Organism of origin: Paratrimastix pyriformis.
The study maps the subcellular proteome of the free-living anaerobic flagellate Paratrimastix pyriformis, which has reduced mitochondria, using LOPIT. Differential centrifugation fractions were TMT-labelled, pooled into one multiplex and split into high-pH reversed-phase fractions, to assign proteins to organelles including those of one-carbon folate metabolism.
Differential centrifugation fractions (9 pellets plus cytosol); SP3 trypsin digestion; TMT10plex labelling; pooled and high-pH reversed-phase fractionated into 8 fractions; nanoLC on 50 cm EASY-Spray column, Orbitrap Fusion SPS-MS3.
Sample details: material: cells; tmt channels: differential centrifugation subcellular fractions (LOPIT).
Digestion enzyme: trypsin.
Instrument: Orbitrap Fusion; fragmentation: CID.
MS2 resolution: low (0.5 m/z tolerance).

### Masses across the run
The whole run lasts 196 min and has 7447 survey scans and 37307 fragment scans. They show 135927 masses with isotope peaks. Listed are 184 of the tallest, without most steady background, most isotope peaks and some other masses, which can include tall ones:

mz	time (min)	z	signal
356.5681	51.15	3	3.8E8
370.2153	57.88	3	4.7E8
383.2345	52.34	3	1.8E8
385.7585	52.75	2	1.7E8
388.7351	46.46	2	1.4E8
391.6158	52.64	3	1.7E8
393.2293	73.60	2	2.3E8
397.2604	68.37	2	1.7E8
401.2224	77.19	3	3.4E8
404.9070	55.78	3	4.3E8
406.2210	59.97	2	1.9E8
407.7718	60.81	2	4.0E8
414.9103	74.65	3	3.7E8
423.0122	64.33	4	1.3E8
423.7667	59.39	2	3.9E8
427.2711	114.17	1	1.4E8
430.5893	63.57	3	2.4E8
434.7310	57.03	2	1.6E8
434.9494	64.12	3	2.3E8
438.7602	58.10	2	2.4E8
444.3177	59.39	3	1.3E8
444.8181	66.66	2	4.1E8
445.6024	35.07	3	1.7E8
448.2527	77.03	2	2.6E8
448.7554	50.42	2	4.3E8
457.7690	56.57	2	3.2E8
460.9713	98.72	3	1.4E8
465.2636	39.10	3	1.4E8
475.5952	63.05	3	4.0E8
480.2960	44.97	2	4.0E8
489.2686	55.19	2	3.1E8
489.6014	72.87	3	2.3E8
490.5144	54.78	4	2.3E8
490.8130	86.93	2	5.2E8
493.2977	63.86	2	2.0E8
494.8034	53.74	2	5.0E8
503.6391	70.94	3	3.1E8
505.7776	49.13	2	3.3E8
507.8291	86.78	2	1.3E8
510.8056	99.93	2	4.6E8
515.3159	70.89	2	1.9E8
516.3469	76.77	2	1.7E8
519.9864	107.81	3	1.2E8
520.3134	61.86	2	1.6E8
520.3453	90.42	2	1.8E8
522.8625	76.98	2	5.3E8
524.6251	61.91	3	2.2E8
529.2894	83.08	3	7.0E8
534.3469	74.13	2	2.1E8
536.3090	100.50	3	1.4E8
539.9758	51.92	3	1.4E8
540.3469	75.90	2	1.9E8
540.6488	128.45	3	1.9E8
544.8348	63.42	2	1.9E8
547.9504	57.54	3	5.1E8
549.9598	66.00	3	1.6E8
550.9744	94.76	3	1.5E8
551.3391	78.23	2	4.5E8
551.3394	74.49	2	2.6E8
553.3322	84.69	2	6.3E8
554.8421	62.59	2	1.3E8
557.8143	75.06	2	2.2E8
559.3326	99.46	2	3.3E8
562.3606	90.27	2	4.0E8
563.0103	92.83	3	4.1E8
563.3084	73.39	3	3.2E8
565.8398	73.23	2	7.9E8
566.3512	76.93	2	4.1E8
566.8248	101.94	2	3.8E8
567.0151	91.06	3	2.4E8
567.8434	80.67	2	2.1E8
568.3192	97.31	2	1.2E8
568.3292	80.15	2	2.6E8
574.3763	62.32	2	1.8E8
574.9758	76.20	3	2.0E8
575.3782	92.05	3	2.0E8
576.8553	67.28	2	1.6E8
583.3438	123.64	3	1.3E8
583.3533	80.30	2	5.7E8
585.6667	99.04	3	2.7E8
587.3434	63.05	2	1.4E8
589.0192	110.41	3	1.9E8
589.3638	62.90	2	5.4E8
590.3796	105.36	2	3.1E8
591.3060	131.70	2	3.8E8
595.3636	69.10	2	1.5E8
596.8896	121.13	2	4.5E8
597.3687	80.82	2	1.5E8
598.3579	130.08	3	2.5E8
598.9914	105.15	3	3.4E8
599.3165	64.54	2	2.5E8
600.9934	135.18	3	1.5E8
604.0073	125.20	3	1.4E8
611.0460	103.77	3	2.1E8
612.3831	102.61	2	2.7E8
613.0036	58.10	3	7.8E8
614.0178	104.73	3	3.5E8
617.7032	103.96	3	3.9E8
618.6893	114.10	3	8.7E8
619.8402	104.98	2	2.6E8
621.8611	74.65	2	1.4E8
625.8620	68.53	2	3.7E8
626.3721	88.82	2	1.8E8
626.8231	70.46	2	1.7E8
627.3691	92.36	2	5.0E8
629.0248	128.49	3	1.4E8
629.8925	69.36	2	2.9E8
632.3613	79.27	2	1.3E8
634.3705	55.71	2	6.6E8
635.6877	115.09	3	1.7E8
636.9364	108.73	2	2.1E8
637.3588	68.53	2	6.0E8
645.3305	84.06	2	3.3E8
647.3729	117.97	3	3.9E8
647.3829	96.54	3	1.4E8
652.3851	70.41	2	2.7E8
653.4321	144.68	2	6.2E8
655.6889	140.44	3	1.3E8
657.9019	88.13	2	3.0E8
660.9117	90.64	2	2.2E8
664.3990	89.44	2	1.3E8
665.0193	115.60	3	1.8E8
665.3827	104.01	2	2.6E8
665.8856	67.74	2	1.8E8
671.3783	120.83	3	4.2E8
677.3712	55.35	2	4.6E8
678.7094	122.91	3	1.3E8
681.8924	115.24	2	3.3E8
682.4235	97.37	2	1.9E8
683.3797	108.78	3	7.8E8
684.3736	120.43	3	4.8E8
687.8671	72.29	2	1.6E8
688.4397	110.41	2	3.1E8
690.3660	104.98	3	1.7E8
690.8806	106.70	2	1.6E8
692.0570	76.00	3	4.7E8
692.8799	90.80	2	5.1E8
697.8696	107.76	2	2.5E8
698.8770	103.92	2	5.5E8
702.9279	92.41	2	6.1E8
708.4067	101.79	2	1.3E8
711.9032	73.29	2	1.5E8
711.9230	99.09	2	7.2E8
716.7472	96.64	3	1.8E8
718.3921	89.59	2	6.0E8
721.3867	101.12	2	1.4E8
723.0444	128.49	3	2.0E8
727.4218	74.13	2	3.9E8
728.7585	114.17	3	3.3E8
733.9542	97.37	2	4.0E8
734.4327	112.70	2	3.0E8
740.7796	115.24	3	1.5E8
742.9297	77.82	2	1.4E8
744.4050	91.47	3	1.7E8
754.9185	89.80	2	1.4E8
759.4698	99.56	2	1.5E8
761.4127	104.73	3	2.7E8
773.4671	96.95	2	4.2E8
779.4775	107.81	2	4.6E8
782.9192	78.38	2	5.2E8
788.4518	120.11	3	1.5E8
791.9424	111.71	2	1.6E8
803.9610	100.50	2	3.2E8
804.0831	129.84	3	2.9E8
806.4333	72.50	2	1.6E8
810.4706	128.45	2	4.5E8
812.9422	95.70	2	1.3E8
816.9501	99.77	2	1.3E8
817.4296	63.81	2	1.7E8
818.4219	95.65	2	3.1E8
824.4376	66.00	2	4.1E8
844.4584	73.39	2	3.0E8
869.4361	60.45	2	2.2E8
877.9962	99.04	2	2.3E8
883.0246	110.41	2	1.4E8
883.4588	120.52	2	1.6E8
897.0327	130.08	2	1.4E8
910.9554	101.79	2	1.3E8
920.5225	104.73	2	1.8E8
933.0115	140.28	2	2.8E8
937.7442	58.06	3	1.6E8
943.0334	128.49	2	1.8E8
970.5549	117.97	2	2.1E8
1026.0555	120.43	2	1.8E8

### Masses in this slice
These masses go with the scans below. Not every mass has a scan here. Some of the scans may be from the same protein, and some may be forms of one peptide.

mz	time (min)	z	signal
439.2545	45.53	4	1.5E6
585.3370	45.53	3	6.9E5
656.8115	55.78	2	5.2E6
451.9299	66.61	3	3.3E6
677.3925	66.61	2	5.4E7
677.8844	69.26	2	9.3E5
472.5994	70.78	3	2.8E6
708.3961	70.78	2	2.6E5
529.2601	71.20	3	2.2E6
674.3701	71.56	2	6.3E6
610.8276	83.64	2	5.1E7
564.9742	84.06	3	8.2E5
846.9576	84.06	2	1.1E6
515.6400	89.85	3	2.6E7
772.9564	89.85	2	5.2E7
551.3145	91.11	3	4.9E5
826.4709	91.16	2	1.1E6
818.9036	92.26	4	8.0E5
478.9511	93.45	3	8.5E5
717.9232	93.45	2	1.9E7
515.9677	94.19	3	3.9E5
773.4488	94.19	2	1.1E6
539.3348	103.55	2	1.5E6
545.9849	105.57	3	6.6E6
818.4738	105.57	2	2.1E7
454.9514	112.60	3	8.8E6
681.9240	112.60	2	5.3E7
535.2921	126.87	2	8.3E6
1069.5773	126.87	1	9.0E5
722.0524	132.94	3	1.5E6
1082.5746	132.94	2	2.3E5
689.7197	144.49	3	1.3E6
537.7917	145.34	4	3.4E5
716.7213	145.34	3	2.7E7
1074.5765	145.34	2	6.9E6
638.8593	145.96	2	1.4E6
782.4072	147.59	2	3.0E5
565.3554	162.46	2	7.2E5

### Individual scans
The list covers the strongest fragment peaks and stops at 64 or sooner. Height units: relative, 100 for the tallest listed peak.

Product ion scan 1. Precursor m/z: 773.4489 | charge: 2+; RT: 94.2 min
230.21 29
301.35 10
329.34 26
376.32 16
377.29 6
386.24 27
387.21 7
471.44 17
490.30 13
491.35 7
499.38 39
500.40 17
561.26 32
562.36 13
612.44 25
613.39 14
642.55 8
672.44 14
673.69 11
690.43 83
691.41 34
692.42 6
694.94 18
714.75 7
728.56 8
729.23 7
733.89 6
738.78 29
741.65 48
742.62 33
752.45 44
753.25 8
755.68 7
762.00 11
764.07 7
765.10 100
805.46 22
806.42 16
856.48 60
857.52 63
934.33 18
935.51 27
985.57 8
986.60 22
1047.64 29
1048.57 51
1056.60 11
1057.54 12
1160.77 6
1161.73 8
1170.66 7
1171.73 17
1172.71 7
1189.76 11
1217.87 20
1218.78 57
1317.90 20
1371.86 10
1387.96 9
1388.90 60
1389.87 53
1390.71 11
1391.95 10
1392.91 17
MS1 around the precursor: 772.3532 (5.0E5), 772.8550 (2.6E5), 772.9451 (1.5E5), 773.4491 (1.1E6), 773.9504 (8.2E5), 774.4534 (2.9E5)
Assignments: a1 301.35, b1 329.34, y1 376.32, b2 386.24, b2 M+1 387.21, a3 471.44, y2 490.30, b3 499.38, b3 M+1 500.40, y3 561.26, y3 M+1 562.36, b4 612.44, y4-H2O 672.44, y4 690.43, y4 M+1 691.41, b5 741.65, y5 805.46, b6 856.48, b7 985.57, y7 1047.64, b8 1056.60, y8 1160.77, b9 1170.66
Possible sequences: {"(tmt)-VGILEDQ(deam)ANK(tmt)": "98%"}
Source protein: Endoplasmin (PAPYR_2601, A0ABQ8UPP2)

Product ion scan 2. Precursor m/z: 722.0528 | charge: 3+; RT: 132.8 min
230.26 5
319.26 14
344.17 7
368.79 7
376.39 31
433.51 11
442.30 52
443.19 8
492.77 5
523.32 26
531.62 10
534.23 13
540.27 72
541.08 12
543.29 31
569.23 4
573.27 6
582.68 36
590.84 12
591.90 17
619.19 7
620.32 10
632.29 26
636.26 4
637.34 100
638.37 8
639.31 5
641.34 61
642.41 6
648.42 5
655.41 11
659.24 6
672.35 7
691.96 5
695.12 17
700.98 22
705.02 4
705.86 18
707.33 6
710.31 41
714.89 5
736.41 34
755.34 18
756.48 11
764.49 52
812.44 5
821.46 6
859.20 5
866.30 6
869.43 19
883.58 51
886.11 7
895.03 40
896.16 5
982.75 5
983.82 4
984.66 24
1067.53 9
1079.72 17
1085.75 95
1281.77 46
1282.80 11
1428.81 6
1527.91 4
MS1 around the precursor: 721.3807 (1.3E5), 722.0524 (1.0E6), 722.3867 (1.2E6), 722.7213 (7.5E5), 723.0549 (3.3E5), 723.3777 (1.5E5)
Assignments: y3 2+ 319.26, y4 2+ 368.79, y1 376.39, y5 2+ 442.30, y2 523.32, b7-H2O 2+ 534.23, y7 2+ 540.27, b7 2+ 543.29, y8 2+ 590.84, b8 2+ 591.90, y3-NH3 620.32, b9-H2O 2+ 632.29, y3 637.34, y3 M+1 638.37, b9 2+ 641.34, y9 2+ 648.42, y10 2+ 705.02, b10-H2O 2+ 705.86, b10 2+ 714.89, y4 736.41, b11-H2O 2+ 755.34, b11 2+ 764.49, b12-H2O 2+ 812.44, b12 2+ 821.46, b5 869.43, y5 883.58, b13-H2O 2+ 886.11, b13 2+ 895.03, y6 982.75, b6 984.66, b7-H2O 1067.53, y7 1079.72, b7 1085.75, b9 1281.77, b9 M+1 1282.80, b10 1428.81, b11 1527.91
Possible sequences: {"(tmt)-YSEFLDTPVFVNM(ox)K(tmt)": "99%"}
Source protein: Endoplasmin (PAPYR_2601, A0ABQ8UPP2)

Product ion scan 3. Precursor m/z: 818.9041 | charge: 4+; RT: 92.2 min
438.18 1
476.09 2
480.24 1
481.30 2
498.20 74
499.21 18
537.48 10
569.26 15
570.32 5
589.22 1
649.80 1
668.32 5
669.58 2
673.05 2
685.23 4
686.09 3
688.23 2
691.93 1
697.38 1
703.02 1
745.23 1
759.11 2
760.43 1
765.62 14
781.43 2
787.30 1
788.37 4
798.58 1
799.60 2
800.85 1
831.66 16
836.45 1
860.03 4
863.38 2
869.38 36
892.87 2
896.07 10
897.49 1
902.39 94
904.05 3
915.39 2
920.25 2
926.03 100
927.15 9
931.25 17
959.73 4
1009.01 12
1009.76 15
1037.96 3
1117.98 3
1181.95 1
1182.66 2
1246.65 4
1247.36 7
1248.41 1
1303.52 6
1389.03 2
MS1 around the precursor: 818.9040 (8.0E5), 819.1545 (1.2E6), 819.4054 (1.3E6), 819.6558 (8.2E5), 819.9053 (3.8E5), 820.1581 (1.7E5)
Assignments: y4 498.20, y4 M+1 499.21, b5 2+ 537.48, y5 569.26, y5 M+1 570.32, y6 668.32, b8 2+ 685.23, b9 2+ 765.62, y16-H2O 2+ 863.38, b12 2+ 931.25, b13 2+ 959.73, b14 2+ 1009.01, b15 2+ 1037.96, b16 2+ 1117.98, b18 2+ 1246.65, b19 2+ 1303.52
Possible sequences: {"(tmt)-DC(cam)PNK(tmt)PQAC(cam)PYAGVGC(cam)EELVAPPER": "99%"}
Source protein: TRAF-type domain-containing protein (PAPYR_12312, A0ABQ8U6N4)

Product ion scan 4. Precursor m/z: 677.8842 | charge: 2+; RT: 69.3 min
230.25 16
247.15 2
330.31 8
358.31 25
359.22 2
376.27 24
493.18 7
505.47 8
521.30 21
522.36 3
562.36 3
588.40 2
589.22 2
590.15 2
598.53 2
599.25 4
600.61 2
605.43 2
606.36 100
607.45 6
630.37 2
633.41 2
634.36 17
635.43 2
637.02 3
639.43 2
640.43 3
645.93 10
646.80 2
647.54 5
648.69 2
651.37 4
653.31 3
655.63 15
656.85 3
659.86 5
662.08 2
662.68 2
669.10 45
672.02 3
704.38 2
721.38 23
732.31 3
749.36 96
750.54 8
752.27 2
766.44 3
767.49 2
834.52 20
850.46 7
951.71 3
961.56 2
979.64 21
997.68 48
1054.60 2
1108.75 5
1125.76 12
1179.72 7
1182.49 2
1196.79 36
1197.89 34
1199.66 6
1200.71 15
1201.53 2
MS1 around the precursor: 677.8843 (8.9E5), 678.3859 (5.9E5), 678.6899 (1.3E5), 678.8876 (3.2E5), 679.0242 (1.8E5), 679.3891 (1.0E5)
Assignments: a1 330.31, b1 or y1-H2O 358.31, y1 376.27, y2 505.47, b2 521.30, b2 M+1 522.36, y3-H2O 588.40, y3 or a3 606.36, b3 634.36, b3 M+1 635.43, precursor-H2O 2+ 669.10, y4-NH3 704.38, y4 721.38, b4-NH3 732.31, b4 749.36, b4 M+1 750.54, y5 834.52, b5 850.46, b6-H2O 961.56, b6 979.64, y6 997.68
Possible sequences: {"(tmt)-QYLDTQ(deam)K(tmt)": "99%"}
Source protein: Endoplasmin (PAPYR_2601, A0ABQ8UPP2)

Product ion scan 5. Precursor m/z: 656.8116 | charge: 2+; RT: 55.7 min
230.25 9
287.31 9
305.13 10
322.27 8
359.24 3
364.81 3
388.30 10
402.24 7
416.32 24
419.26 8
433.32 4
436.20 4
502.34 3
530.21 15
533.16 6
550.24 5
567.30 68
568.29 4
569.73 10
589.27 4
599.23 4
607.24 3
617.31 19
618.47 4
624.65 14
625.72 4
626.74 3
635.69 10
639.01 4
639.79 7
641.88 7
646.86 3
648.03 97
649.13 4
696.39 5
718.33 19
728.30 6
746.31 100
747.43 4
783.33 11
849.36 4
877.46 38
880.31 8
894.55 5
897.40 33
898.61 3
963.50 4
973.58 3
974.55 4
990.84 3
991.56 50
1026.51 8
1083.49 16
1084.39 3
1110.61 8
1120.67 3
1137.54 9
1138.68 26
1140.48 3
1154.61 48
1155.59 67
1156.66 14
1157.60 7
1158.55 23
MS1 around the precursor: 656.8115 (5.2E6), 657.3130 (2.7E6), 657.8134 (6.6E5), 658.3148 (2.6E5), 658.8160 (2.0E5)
Assignments: b1 287.31, y2-NH3 305.13, y2 322.27, a2 388.30, b2 416.32, y3-NH3 419.26, y3 436.20, a3 502.34, b3 530.21, y4-NH3 550.24, y4 567.30, y4 M+1 568.29, b4-H2O 599.23, b4 617.31, b4 M+1 618.47, precursor-H2O 2+ 648.03, y5 696.39, a5 718.33, b5-H2O 728.30, b5 746.31, b5 M+1 747.43, y6 783.33, b6 877.46, y7-NH3 880.31, y7 897.40, a7 963.50, b7-H2O 973.58, b7-NH3 974.55, b7 991.56, y8 1026.51, a8 1110.61, b8 1138.68
Possible sequences: {"(tmt)-GENSEMNFR": "99%"}
Source protein: Endoplasmin (PAPYR_2601, A0ABQ8UPP2)

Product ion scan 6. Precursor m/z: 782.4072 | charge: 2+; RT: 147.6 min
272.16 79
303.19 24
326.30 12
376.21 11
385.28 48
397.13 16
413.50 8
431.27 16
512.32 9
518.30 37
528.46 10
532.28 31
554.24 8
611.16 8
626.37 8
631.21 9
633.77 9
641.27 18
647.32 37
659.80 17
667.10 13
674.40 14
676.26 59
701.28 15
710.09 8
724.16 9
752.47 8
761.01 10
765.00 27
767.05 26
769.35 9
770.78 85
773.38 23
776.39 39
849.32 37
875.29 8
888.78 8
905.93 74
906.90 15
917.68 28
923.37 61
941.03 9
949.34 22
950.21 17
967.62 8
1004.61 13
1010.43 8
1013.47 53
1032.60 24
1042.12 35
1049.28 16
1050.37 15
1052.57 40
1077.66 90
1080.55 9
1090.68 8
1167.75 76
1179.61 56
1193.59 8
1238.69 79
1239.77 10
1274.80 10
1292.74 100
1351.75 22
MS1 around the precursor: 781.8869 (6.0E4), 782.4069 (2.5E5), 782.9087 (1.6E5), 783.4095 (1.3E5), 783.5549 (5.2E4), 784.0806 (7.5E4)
Assignments: y2 272.16, b3 326.30, y3 385.28, b4 397.13, b5 512.32, y4 532.28, b6 641.27, y5 647.32, y11 2+ 676.26, precursor-H2O 2+ 773.38, y6 776.39, b8 917.68, y7 923.37, b9 1032.60, y8 1052.57, y9 1167.75, b10 1179.61, y10 1238.69, y10 M+1 1239.77, b11-H2O 1274.80, b11 1292.74, y11 1351.75
Possible sequences: {"VLIADEFEDFLPR": "99%"}
Source protein: Endoplasmin (PAPYR_2601, A0ABQ8UPP2)

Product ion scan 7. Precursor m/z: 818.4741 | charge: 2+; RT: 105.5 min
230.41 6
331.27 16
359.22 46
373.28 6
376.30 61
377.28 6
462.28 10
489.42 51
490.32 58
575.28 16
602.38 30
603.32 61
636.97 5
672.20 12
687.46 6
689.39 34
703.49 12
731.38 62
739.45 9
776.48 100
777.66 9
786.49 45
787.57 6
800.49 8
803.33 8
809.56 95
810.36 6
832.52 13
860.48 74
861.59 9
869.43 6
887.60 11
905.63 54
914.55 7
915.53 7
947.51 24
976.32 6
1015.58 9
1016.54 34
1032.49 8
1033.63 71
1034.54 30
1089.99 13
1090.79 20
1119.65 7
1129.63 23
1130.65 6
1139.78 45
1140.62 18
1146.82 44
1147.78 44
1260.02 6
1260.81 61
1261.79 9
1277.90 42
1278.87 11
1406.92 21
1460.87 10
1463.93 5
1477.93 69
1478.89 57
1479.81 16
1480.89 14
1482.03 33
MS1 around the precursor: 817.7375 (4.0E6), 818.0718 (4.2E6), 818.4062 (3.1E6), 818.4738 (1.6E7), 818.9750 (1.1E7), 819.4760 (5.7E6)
Assignments: a1 331.27, b1 359.22, y1 376.30, y1 M+1 377.28, a2 462.28, y2 489.42, b2 490.32, a3 575.28, y3 602.38, b3 603.32, y4 689.39, a4 703.49, b4 731.38, y5 776.48, y5 M+1 777.66, precursor-H2O 2+ 809.56, a5 832.52, b5 860.48, b5 M+1 861.59, y6-H2O 887.60, y6 905.63, b6 947.51, y7-H2O 1015.58, b7-H2O 1016.54, y7 1033.63, a8 1119.65, b8-H2O 1129.63, y8 1146.82, b9 1260.81, b9 M+1 1261.79, y9 1277.90, y9 M+1 1278.87
Possible sequences: {"(tmt)-EMLQESSLLK(tmt)": "99%"}
Source protein: Endoplasmin (PAPYR_2601, A0ABQ8UPP2)

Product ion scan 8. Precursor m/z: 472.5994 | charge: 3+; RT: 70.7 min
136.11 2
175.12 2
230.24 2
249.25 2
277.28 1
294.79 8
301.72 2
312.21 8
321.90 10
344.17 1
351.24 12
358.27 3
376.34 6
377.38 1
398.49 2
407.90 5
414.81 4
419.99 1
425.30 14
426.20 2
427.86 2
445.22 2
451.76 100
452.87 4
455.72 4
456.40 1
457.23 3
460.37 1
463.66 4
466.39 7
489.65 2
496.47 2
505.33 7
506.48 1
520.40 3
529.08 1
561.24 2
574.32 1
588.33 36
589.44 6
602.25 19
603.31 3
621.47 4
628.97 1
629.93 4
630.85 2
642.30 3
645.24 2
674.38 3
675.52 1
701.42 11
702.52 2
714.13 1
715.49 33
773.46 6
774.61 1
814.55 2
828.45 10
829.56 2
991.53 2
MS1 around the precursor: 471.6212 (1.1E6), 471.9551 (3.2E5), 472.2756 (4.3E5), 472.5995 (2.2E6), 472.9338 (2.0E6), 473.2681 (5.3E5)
Assignments: y1 175.12, y4 2+ 294.79, y2 312.21, y5 2+ 351.24, y6 2+ 407.90, b5 2+ 414.81, y3 425.30, y3 M+1 426.20, a2 445.22, y4 588.33, y4 M+1 589.44, b3 602.25, b3 M+1 603.31, b8 2+ 621.47, y5 701.42, y5 M+1 702.52, b4 715.49, y6 814.55, b5 828.45, b5 M+1 829.56, b6 991.53
Possible sequences: {"(tmt)-NEEIIYLHR": "99%"}
Source protein: Smad nuclear-interacting protein 1 (PAPYR_4393, A0ABQ8UNQ1)

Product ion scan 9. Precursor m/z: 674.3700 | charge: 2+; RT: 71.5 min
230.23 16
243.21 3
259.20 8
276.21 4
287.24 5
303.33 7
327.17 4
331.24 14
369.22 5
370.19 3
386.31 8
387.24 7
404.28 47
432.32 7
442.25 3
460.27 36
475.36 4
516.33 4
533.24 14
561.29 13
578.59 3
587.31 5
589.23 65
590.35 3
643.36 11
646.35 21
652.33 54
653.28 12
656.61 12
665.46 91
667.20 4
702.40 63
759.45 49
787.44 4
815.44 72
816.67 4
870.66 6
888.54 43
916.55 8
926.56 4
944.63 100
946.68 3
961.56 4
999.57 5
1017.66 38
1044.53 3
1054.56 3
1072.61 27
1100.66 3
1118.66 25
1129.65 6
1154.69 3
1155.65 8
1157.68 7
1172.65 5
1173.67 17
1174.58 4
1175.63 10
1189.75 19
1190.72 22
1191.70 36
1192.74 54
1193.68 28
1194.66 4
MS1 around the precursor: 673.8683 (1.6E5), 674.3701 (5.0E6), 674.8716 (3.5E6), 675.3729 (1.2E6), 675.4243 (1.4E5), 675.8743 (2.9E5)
Assignments: y2-NH3 259.20, y2 276.21, a1 303.33, b1 331.24, y3-H2O 386.31, y3 404.28, a2 432.32, b2-H2O 442.25, b2 460.27, y4-NH3 516.33, y4 533.24, a3 561.29, b3 589.23, b3 M+1 590.35, y5 646.35, precursor-H2O 2+ 665.46, b4 702.40, y6 759.45, b5 815.44, y7 888.54, a6 916.55, b6-H2O 926.56, b6 944.63, y8-H2O 999.57, y8 1017.66, b7-H2O 1054.56, b7 1072.61, b8-H2O 1155.65, b8 1173.67, b8 M+1 1174.58
Possible sequences: {"(tmt)-TEEILEQTR": "99%"}
Source protein: TRAF-type domain-containing protein (PAPYR_12312, A0ABQ8U6N4) (or a close relative)

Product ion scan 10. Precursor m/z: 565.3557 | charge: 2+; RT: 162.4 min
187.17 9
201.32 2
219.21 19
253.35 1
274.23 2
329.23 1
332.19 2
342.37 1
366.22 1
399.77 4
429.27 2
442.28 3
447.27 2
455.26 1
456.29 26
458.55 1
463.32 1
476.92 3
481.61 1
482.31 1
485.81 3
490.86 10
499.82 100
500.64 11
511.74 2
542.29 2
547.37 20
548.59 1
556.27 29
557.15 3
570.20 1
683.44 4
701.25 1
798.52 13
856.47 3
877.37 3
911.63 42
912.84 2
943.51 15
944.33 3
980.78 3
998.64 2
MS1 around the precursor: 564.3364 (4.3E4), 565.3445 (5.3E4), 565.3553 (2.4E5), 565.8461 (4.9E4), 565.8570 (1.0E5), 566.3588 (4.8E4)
Assignments: y2 219.21, y3 332.19, b2 442.28, y4 447.27, precursor-H2O 2+ 556.27, b4 683.44, b5 798.52, b6 911.63, b7 998.64
Possible sequences: {"(tmt)-VLQLDLSL": "99%"}
Source protein: Phosphatidate cytidylyltransferase (PAPYR_10650, A0ABQ8U5H9)

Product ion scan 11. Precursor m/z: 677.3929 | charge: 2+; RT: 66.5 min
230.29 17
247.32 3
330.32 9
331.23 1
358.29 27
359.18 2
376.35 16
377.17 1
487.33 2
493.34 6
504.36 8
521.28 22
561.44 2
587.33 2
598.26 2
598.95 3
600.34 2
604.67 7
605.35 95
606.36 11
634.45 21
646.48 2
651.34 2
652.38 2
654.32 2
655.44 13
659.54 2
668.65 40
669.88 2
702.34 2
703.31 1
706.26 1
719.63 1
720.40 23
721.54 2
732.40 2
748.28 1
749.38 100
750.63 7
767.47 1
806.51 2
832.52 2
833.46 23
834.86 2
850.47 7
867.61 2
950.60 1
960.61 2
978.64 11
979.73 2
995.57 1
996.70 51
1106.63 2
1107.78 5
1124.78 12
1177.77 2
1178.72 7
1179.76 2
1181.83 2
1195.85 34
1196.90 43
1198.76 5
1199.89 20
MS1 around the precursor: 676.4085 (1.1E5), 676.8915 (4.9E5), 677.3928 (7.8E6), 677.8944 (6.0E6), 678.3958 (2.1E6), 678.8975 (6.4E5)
Compared with scan 4, the neutral mass is about 0.98 Da lighter. Shared peaks include scan 4's b2, b3, b4, b5 and y1.
Assignments: a1 330.32, b1 358.29, y1 376.35, y1 M+1 377.17, a2 493.34, y2 504.36, b2 521.28, y3 605.35, b3 634.45, precursor-H2O 2+ 668.65, y4 720.40, y4 M+1 721.54, b4 749.38, y5 or b5-NH3 833.46, b5 850.47, b6 or y6-H2O 978.64, y6 996.70
Possible sequences: {"(tmt)-QYLDTQK(tmt)": "99%"}
Source protein: Endoplasmin (PAPYR_2601, A0ABQ8UPP2)

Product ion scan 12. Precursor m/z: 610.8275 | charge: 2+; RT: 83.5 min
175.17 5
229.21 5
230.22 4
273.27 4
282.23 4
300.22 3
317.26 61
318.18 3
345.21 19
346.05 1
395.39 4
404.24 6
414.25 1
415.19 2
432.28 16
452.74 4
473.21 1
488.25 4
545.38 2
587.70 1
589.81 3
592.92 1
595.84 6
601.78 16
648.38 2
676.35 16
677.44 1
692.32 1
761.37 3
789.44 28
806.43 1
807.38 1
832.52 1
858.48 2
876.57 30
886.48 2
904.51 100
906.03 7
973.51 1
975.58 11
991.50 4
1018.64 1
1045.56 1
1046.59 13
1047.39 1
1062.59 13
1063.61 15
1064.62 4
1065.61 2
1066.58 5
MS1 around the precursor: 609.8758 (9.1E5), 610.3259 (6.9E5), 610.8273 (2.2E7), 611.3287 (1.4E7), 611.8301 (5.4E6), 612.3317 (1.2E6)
Assignments: y1 175.17, y2-NH3 229.21, y5 2+ 273.27, y3-NH3 300.22, y3 or a1 317.26, b1 345.21, y7 2+ 395.39, a2 404.24, y4-NH3 415.19, b2 or y4 432.28, precursor-H2O 2+ 601.78, b4 676.35, b4 M+1 677.44, y7 or b5 789.44, y8 876.57, b6-H2O 886.48, b6 904.51, b7 975.58, b8 1046.59, b8 M+1 1047.39
Possible sequences: {"(tmt)-DSPFLDAAR": "99%"}
Source protein: Endoplasmin (PAPYR_2601, A0ABQ8UPP2)

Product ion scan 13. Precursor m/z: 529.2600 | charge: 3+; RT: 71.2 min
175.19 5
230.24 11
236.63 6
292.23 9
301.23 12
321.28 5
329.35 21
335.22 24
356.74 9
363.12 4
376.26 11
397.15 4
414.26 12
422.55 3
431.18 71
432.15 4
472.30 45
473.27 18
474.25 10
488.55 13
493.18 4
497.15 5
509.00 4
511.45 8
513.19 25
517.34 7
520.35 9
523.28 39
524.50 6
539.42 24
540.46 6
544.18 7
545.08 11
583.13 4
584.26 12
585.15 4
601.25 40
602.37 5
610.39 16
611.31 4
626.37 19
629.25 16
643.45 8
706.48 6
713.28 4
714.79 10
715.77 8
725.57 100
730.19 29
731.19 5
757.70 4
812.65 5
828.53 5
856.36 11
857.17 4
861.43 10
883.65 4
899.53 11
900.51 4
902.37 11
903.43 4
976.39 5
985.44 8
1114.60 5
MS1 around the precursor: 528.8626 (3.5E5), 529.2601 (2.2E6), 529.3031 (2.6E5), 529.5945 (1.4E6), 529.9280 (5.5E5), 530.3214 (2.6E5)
Assignments: y1 175.19, y3 2+ 236.63, a1 or y4 2+ 301.23, b1 329.35, y2 335.22, y5-H2O 2+ 356.74, y6 2+ 431.18, y3 472.30, y3 M+1 473.27, y7 2+ 488.55, a3 511.45, precursor-H2O 3+ 523.28, b3 539.42, b3 M+1 540.46, y4-NH3 584.26, y4-NH3 M+1 585.15, y4 601.25, y4 M+1 602.37, b4 610.39, b4 M+1 611.31, b9 2+ 626.37, y10 2+ 629.25, b10 2+ 706.48, b5 725.57, y5 730.19, y5 M+1 731.19, b6 856.36, b6 M+1 857.17, y6 861.43, y7 976.39, b7 985.44, b8 1114.60
Possible sequences: {"(tmt)-VPLADMEEHC(cam)R": "99%"}
Source protein: TRAF-type domain-containing protein (PAPYR_12312, A0ABQ8U6N4)

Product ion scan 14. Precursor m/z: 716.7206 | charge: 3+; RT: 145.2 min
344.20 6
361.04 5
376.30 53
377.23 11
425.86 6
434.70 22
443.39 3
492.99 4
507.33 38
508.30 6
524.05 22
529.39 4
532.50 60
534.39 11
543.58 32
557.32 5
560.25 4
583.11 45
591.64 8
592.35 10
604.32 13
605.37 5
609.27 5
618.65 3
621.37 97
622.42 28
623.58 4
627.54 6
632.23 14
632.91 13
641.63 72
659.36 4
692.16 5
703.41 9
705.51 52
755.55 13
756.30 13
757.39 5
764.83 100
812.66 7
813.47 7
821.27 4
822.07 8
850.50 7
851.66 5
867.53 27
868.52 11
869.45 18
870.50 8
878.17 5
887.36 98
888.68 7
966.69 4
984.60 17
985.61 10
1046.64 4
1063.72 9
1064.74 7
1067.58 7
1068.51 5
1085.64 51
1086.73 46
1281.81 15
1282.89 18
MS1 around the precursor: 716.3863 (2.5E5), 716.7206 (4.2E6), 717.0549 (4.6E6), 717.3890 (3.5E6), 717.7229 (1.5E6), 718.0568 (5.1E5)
Compared with scan 2, the neutral mass is about 16.00 Da lighter. Shared peaks include scan 2's b5, b6, b7, b7 2+, b9, b9 2+, b11 2+ and y1. Moved by the same mass, divided by the ion's charge: scan 2's b13 2+ to 887.36, y2 to 507.33, y3 to 621.37, y5 to 867.53, y6 to 966.69.
Assignments: y1 376.30, y1 M+1 377.23, y2 507.33, y2 M+1 508.30, y7 2+ 532.50, b7-H2O 2+ 534.39, b7 2+ 543.58, y8 2+ 583.11, y3-NH3 604.32, y3-NH3 M+1 605.37, b3 609.27, y3 621.37, y3 M+1 622.42, b9 2+ 641.63, y4-NH3 703.41, b11-H2O 2+ 755.55, b4 756.30, b4 M+1 757.39, b11 2+ 764.83, y5-NH3 850.50, y5 867.53, y5 M+1 868.52, b5 869.45, b5 M+1 870.50, b13 2+ 887.36, y6 966.69, b6 984.60, b6 M+1 985.61, y7-NH3 1046.64, y7 1063.72, y7 M+1 1064.74, b7-H2O 1067.58, b7-H2O M+1 1068.51, b7 1085.64, b9 1281.81
Possible sequences: {"(tmt)-YSEFLDTPVFVNMK(tmt)": "99%"}
Source protein: Endoplasmin (PAPYR_2601, A0ABQ8UPP2)

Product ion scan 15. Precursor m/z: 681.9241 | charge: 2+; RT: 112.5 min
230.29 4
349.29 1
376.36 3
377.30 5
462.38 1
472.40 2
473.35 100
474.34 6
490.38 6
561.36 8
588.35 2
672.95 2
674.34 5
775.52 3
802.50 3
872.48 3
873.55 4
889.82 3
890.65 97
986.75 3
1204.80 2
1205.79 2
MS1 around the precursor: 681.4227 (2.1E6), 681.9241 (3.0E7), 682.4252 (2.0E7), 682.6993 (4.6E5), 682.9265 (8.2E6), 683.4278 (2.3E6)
Assignments: a1 349.29, y1 376.36, b1 377.30, a2 462.38, b2-H2O 472.40, y2 473.35, y2 M+1 474.34, b2 490.38, b3 561.36, y3 588.35, precursor-H2O 2+ 672.95, b4 674.34, b5 775.52, y5 802.50, b6-H2O 872.48, y6 873.55, b6 890.65, y7 986.75
Possible sequences: {"(tmt)-FLALTDPK(tmt)": "99%"}
Source protein: Endoplasmin (PAPYR_2601, A0ABQ8UPP2)

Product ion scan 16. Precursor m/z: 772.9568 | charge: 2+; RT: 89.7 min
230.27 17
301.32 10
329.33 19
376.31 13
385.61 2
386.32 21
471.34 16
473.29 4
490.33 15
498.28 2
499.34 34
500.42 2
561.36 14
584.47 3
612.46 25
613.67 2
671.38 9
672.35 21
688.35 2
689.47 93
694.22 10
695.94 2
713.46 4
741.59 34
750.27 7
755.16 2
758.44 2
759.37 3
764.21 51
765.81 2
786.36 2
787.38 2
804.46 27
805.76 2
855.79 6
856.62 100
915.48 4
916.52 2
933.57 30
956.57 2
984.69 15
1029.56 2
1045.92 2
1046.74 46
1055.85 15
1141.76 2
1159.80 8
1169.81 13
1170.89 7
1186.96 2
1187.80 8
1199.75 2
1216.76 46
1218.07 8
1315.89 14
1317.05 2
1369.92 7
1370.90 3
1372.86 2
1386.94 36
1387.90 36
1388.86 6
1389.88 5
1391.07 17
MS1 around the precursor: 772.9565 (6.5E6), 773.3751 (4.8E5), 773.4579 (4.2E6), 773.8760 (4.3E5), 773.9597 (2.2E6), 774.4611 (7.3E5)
Compared with scan 1, this peptide measures about 0.98 Da lighter. Recurring here: scan 1's b2, b3, b4, b5, b6, y1, y2 and y3.
Assignments: a1 301.32, b1 329.33, y1 376.31, b2 386.32, a3 471.34, y2-NH3 473.29, y2 490.33, b3 499.34, b3 M+1 500.42, y3 561.36, a4 584.47, b4 612.46, y4 689.47, a5 713.46, b5 741.59, precursor-H2O 2+ 764.21, y5 804.46, b6 856.62, y6-H2O 915.48, y6 933.57, b7 984.69, y7-NH3 1029.56, y7 1046.74, b8 1055.85, y8 1159.80, b9 1169.81, b9 M+1 1170.89, y9-NH3 1199.75, y9 1216.76
Possible sequences: {"(tmt)-VGILEDQANK(tmt)": "99%"}
Source protein: Endoplasmin (PAPYR_2601, A0ABQ8UPP2)

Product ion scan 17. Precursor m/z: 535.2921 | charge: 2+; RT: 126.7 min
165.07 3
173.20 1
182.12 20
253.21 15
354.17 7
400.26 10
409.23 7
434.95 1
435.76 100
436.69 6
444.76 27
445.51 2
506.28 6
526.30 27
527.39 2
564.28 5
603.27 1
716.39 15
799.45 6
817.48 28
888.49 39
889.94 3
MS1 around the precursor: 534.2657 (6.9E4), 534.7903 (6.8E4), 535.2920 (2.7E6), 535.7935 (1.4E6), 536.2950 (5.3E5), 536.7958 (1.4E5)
Assignments: y1-NH3 165.07, y1 182.12, y2 253.21, y3 354.17, b2 506.28, precursor-H2O 2+ 526.30, y5 564.28, b3 603.27, b4 716.39, b5-H2O 799.45, b5 817.48, b6 888.49
Possible sequences: {"(tmt)-FEPLTAY": "99%"}
Source protein: Endoplasmin (PAPYR_2601, A0ABQ8UPP2)

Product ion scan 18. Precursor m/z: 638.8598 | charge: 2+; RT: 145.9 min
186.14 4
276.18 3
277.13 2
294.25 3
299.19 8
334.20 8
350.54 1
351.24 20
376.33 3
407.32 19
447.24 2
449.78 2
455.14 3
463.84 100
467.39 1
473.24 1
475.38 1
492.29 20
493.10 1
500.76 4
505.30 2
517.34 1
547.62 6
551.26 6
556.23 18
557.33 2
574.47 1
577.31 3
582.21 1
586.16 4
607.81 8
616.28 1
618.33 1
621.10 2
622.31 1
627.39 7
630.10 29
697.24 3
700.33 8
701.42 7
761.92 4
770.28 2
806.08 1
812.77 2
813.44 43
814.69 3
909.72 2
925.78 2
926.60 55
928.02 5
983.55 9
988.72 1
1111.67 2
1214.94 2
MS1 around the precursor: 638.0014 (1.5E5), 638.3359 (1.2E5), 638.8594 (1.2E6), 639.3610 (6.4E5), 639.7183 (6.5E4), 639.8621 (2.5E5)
Assignments: y2-H2O 276.18, y2 294.25, y3-NH3 334.20, y3 351.24, b3-H2O 455.14, y5 577.31, b4 586.16, precursor-H2O 2+ 630.10, b5 700.33, b6 813.44, b7 926.60, b8 983.55
Possible sequences: {"(tmt)-GADLNLIGQF": "99%"}
Source protein: Endoplasmin (PAPYR_2601, A0ABQ8UPP2)

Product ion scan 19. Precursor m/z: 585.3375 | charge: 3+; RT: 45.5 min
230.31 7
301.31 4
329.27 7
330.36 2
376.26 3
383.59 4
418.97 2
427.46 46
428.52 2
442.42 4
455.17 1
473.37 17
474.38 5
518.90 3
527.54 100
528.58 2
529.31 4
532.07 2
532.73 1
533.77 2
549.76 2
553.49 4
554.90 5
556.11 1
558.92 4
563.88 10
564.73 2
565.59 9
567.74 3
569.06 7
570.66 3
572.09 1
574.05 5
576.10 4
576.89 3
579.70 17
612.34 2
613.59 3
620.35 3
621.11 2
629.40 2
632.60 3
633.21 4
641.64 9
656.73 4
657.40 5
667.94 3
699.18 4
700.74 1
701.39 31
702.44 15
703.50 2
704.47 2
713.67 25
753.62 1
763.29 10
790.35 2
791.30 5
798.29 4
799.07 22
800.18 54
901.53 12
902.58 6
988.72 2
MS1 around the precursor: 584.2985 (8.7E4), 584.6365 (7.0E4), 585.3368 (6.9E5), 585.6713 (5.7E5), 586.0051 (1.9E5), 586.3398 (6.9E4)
Assignments: a1 301.31, b1 329.27, y1 376.26, y5 2+ 427.46, y2 473.37, y2 M+1 474.38, y7 2+ 527.54, b3 529.31, precursor-H2O 3+ 579.70, y9 2+ 613.59, b10 2+ 641.64, b5 701.39, b5 M+1 702.44, y11 2+ 713.67, b7 901.53, b7 M+1 902.58, b8 988.72
Possible sequences: {"(tmt)-VISGDAESHRPK(tmt)": "99%"}
Source protein: Actin binding protein (PAPYR_10646, A0ABQ8U8B9)

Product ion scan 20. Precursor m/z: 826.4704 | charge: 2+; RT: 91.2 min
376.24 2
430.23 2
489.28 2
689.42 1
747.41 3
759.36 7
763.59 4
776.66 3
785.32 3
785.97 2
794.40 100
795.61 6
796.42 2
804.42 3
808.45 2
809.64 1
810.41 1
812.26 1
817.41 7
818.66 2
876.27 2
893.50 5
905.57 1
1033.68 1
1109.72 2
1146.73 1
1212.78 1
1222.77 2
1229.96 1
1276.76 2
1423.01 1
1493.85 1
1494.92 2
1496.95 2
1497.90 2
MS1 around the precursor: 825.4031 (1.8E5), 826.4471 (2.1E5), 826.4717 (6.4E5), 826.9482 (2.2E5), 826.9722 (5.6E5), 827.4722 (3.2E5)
Assignments: b4 747.41, y5-NH3 759.36, y5 776.66, precursor-H2O 2+ 817.41
Possible sequences: {"(tmt)-EM(ox)LQESSLLK(tmt)": "90%"}
Source protein: Endoplasmin (PAPYR_2601, A0ABQ8UPP2)

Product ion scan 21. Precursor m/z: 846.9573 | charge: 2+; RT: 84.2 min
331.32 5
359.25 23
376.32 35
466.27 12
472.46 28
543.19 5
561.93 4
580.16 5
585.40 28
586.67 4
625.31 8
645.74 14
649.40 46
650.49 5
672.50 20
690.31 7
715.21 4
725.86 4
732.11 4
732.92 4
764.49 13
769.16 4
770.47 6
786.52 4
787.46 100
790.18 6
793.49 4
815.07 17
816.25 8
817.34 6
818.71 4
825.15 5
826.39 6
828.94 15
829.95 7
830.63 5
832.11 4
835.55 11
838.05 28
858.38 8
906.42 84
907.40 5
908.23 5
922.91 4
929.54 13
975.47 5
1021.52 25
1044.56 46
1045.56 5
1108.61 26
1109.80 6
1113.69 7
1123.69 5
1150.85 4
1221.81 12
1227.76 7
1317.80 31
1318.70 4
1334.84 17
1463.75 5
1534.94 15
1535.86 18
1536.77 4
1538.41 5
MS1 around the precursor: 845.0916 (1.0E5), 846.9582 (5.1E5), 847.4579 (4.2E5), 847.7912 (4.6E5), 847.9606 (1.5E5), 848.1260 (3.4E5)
Assignments: a1 331.32, b1 359.25, y1 376.32, b2 472.46, b3 585.40, y4 649.40, y4 M+1 650.49, b4 672.50, y5 764.49, b5-NH3 770.47, b5 787.46, y6 835.55, precursor-H2O 2+ 838.05, b6 858.38, y7 906.42, y7 M+1 907.40, b7 929.54, y8 1021.52, b8 1044.56, b8 M+1 1045.56, y9 1108.61, y9 M+1 1109.80, y10 1221.81, b11 1317.80, b11 M+1 1318.70, y11 1334.84
Possible sequences: {"(tmt)-EIISN(deam)AADASDK(tmt)": "99%"}
Source protein: Endoplasmin (PAPYR_2601, A0ABQ8UPP2)

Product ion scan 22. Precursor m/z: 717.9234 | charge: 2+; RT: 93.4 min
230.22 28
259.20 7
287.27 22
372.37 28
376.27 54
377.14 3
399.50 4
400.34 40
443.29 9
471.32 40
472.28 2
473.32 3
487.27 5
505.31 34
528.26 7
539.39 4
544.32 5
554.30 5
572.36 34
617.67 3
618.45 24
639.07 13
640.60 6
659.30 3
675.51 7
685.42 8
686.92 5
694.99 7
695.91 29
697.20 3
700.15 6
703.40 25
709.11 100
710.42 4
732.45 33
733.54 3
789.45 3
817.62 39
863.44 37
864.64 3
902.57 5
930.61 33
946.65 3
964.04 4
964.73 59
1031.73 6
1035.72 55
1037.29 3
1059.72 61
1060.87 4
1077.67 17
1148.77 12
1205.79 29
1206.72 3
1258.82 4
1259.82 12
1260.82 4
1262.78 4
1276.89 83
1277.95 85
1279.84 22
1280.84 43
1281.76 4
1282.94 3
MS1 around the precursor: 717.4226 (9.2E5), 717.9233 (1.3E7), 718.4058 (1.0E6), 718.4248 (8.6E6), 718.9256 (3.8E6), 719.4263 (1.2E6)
Assignments: a1 259.20, b1 287.27, a2 372.37, y1 376.27, y1 M+1 377.14, b2 400.34, a3 443.29, b3 471.32, b3 M+1 472.28, y2-H2O 487.27, y2 505.31, b4 572.36, y3 618.45, a5 675.51, b5-H2O 685.42, b5 703.40, precursor-H2O 2+ 709.11, y4 732.45, y4 M+1 733.54, a6 789.45, b6 817.62, y5 863.44, y5 M+1 864.64, a7 902.57, b7 930.61, y6-H2O 946.65, y6 964.73, y7 1035.72, b8 1059.72, b8 M+1 1060.87, y8 1148.77
Possible sequences: {"(tmt)-GLATMNLEK(tmt)": "99%"}
Source protein: Acyl-CoA-dependent ceramide synthase (PAPYR_3212, A0ABQ8UQK9)

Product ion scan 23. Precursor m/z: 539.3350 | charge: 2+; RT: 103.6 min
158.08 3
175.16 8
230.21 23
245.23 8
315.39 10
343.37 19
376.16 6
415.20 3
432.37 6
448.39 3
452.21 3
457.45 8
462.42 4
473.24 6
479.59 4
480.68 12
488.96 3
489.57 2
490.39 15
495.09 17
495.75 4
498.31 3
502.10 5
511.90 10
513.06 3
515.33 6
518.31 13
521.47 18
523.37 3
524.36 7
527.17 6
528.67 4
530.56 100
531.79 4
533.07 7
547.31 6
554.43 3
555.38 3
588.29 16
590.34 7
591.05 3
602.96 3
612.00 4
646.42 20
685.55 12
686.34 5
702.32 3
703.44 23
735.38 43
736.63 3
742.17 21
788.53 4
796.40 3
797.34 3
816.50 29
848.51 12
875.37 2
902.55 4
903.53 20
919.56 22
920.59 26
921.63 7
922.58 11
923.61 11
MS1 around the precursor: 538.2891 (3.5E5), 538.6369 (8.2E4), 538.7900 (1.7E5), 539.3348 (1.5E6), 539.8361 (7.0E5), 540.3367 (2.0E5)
Assignments: y1-NH3 158.08, y1 175.16, a1 315.39, b1 343.37, y4-NH3 415.20, y4 432.37, a2 462.42, b2 490.39, precursor-H2O 2+ 530.56, b3 547.31, y6 588.29, b4 646.42, b5 703.44, y7 735.38, a6 788.53, b6 816.50, b7 903.53
Possible sequences: {"(tmt)-LFGVGLSR": "99%"}
Source protein: Phosphatidate cytidylyltransferase (PAPYR_10650, A0ABQ8U5H9)

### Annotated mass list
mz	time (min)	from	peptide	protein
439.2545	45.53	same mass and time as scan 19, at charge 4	(tmt)-VISGDAESHRPK(tmt)	Actin binding protein (A0ABQ8U8B9)
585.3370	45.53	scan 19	(tmt)-VISGDAESHRPK(tmt)	Actin binding protein (A0ABQ8U8B9)
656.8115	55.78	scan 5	(tmt)-GENSEMNFR	Endoplasmin (A0ABQ8UPP2)
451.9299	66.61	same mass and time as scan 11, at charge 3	(tmt)-QYLDTQK(tmt)	Endoplasmin (A0ABQ8UPP2)
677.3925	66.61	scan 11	(tmt)-QYLDTQK(tmt)	Endoplasmin (A0ABQ8UPP2)
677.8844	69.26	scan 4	(tmt)-QYLDTQ(deam)K(tmt)	Endoplasmin (A0ABQ8UPP2)
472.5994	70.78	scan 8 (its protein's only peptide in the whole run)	(tmt)-NEEIIYLHR	Smad nuclear-interacting protein 1 (A0ABQ8UNQ1) (rests on one peptide)
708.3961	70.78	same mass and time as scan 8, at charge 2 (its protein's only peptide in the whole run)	(tmt)-NEEIIYLHR	Smad nuclear-interacting protein 1 (A0ABQ8UNQ1) (rests on one peptide)
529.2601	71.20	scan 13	(tmt)-VPLADMEEHC(cam)R	TRAF-type domain-containing protein (A0ABQ8U6N4)
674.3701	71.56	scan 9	(tmt)-TEEILEQTR	TRAF-type domain-containing protein (A0ABQ8U6N4) (or a close relative)
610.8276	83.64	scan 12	(tmt)-DSPFLDAAR	Endoplasmin (A0ABQ8UPP2)
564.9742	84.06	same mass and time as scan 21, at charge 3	(tmt)-EIISN(deam)AADASDK(tmt)	Endoplasmin (A0ABQ8UPP2)
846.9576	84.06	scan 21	(tmt)-EIISN(deam)AADASDK(tmt)	Endoplasmin (A0ABQ8UPP2)
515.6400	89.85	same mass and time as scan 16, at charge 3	(tmt)-VGILEDQANK(tmt)	Endoplasmin (A0ABQ8UPP2)
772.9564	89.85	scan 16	(tmt)-VGILEDQANK(tmt)	Endoplasmin (A0ABQ8UPP2)
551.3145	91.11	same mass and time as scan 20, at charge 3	(tmt)-EM(ox)LQESSLLK(tmt)	Endoplasmin (A0ABQ8UPP2)
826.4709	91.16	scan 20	(tmt)-EM(ox)LQESSLLK(tmt)	Endoplasmin (A0ABQ8UPP2)
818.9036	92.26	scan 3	(tmt)-DC(cam)PNK(tmt)PQAC(cam)PYAGVGC(cam)EELVAPPER	TRAF-type domain-containing protein (A0ABQ8U6N4)
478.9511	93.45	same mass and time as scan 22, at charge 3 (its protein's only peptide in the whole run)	(tmt)-GLATMNLEK(tmt)	Acyl-CoA-dependent ceramide synthase (A0ABQ8UQK9) (rests on one peptide)
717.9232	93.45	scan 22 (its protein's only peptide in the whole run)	(tmt)-GLATMNLEK(tmt)	Acyl-CoA-dependent ceramide synthase (A0ABQ8UQK9) (rests on one peptide)
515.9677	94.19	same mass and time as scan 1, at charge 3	(tmt)-VGILEDQ(deam)ANK(tmt)	Endoplasmin (A0ABQ8UPP2)
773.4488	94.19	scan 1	(tmt)-VGILEDQ(deam)ANK(tmt)	Endoplasmin (A0ABQ8UPP2)
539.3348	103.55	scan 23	(tmt)-LFGVGLSR	Phosphatidate cytidylyltransferase (A0ABQ8U5H9)
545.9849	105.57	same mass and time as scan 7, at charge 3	(tmt)-EMLQESSLLK(tmt)	Endoplasmin (A0ABQ8UPP2)
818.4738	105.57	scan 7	(tmt)-EMLQESSLLK(tmt)	Endoplasmin (A0ABQ8UPP2)
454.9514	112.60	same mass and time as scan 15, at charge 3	(tmt)-FLALTDPK(tmt)	Endoplasmin (A0ABQ8UPP2)
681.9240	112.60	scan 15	(tmt)-FLALTDPK(tmt)	Endoplasmin (A0ABQ8UPP2)
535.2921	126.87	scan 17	(tmt)-FEPLTAY	Endoplasmin (A0ABQ8UPP2)
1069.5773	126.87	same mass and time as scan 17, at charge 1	(tmt)-FEPLTAY	Endoplasmin (A0ABQ8UPP2)
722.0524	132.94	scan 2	(tmt)-YSEFLDTPVFVNM(ox)K(tmt)	Endoplasmin (A0ABQ8UPP2)
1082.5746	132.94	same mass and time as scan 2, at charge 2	(tmt)-YSEFLDTPVFVNM(ox)K(tmt)	Endoplasmin (A0ABQ8UPP2)
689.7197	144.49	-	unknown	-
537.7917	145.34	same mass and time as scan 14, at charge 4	(tmt)-YSEFLDTPVFVNMK(tmt)	Endoplasmin (A0ABQ8UPP2)
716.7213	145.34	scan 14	(tmt)-YSEFLDTPVFVNMK(tmt)	Endoplasmin (A0ABQ8UPP2)
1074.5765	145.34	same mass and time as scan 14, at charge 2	(tmt)-YSEFLDTPVFVNMK(tmt)	Endoplasmin (A0ABQ8UPP2)
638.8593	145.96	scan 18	(tmt)-GADLNLIGQF	Endoplasmin (A0ABQ8UPP2)
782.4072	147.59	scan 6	VLIADEFEDFLPR	Endoplasmin (A0ABQ8UPP2)
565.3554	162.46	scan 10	(tmt)-VLQLDLSL	Phosphatidate cytidylyltransferase (A0ABQ8U5H9)

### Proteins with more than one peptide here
- Scans 1, 2, 4, 5, 6, 7, 11, 12, 14, 15, 16, 17, 18, 20 and 21: 11 peptides of Endoplasmin (PAPYR_2601, A0ABQ8UPP2). These scans cover residues 55-66, 69-76, 135-144, 207-213, 265-278, 369-377, 407-419, 440-449, 488-497, 545-553 and 610-616 of its 706 residues.
- Scans 3, 9 and 13: 3 peptides of TRAF-type domain-containing protein (PAPYR_12312, A0ABQ8U6N4). These scans cover residues 228-238, 240-264 and 314-322 of its 702 residues. 1 of the peptides could also come from a close relative.
- Scans 10 and 23: 2 peptides of Phosphatidate cytidylyltransferase (PAPYR_10650, A0ABQ8U5H9). These scans cover residues 47-54 and 282-289 of its 289 residues.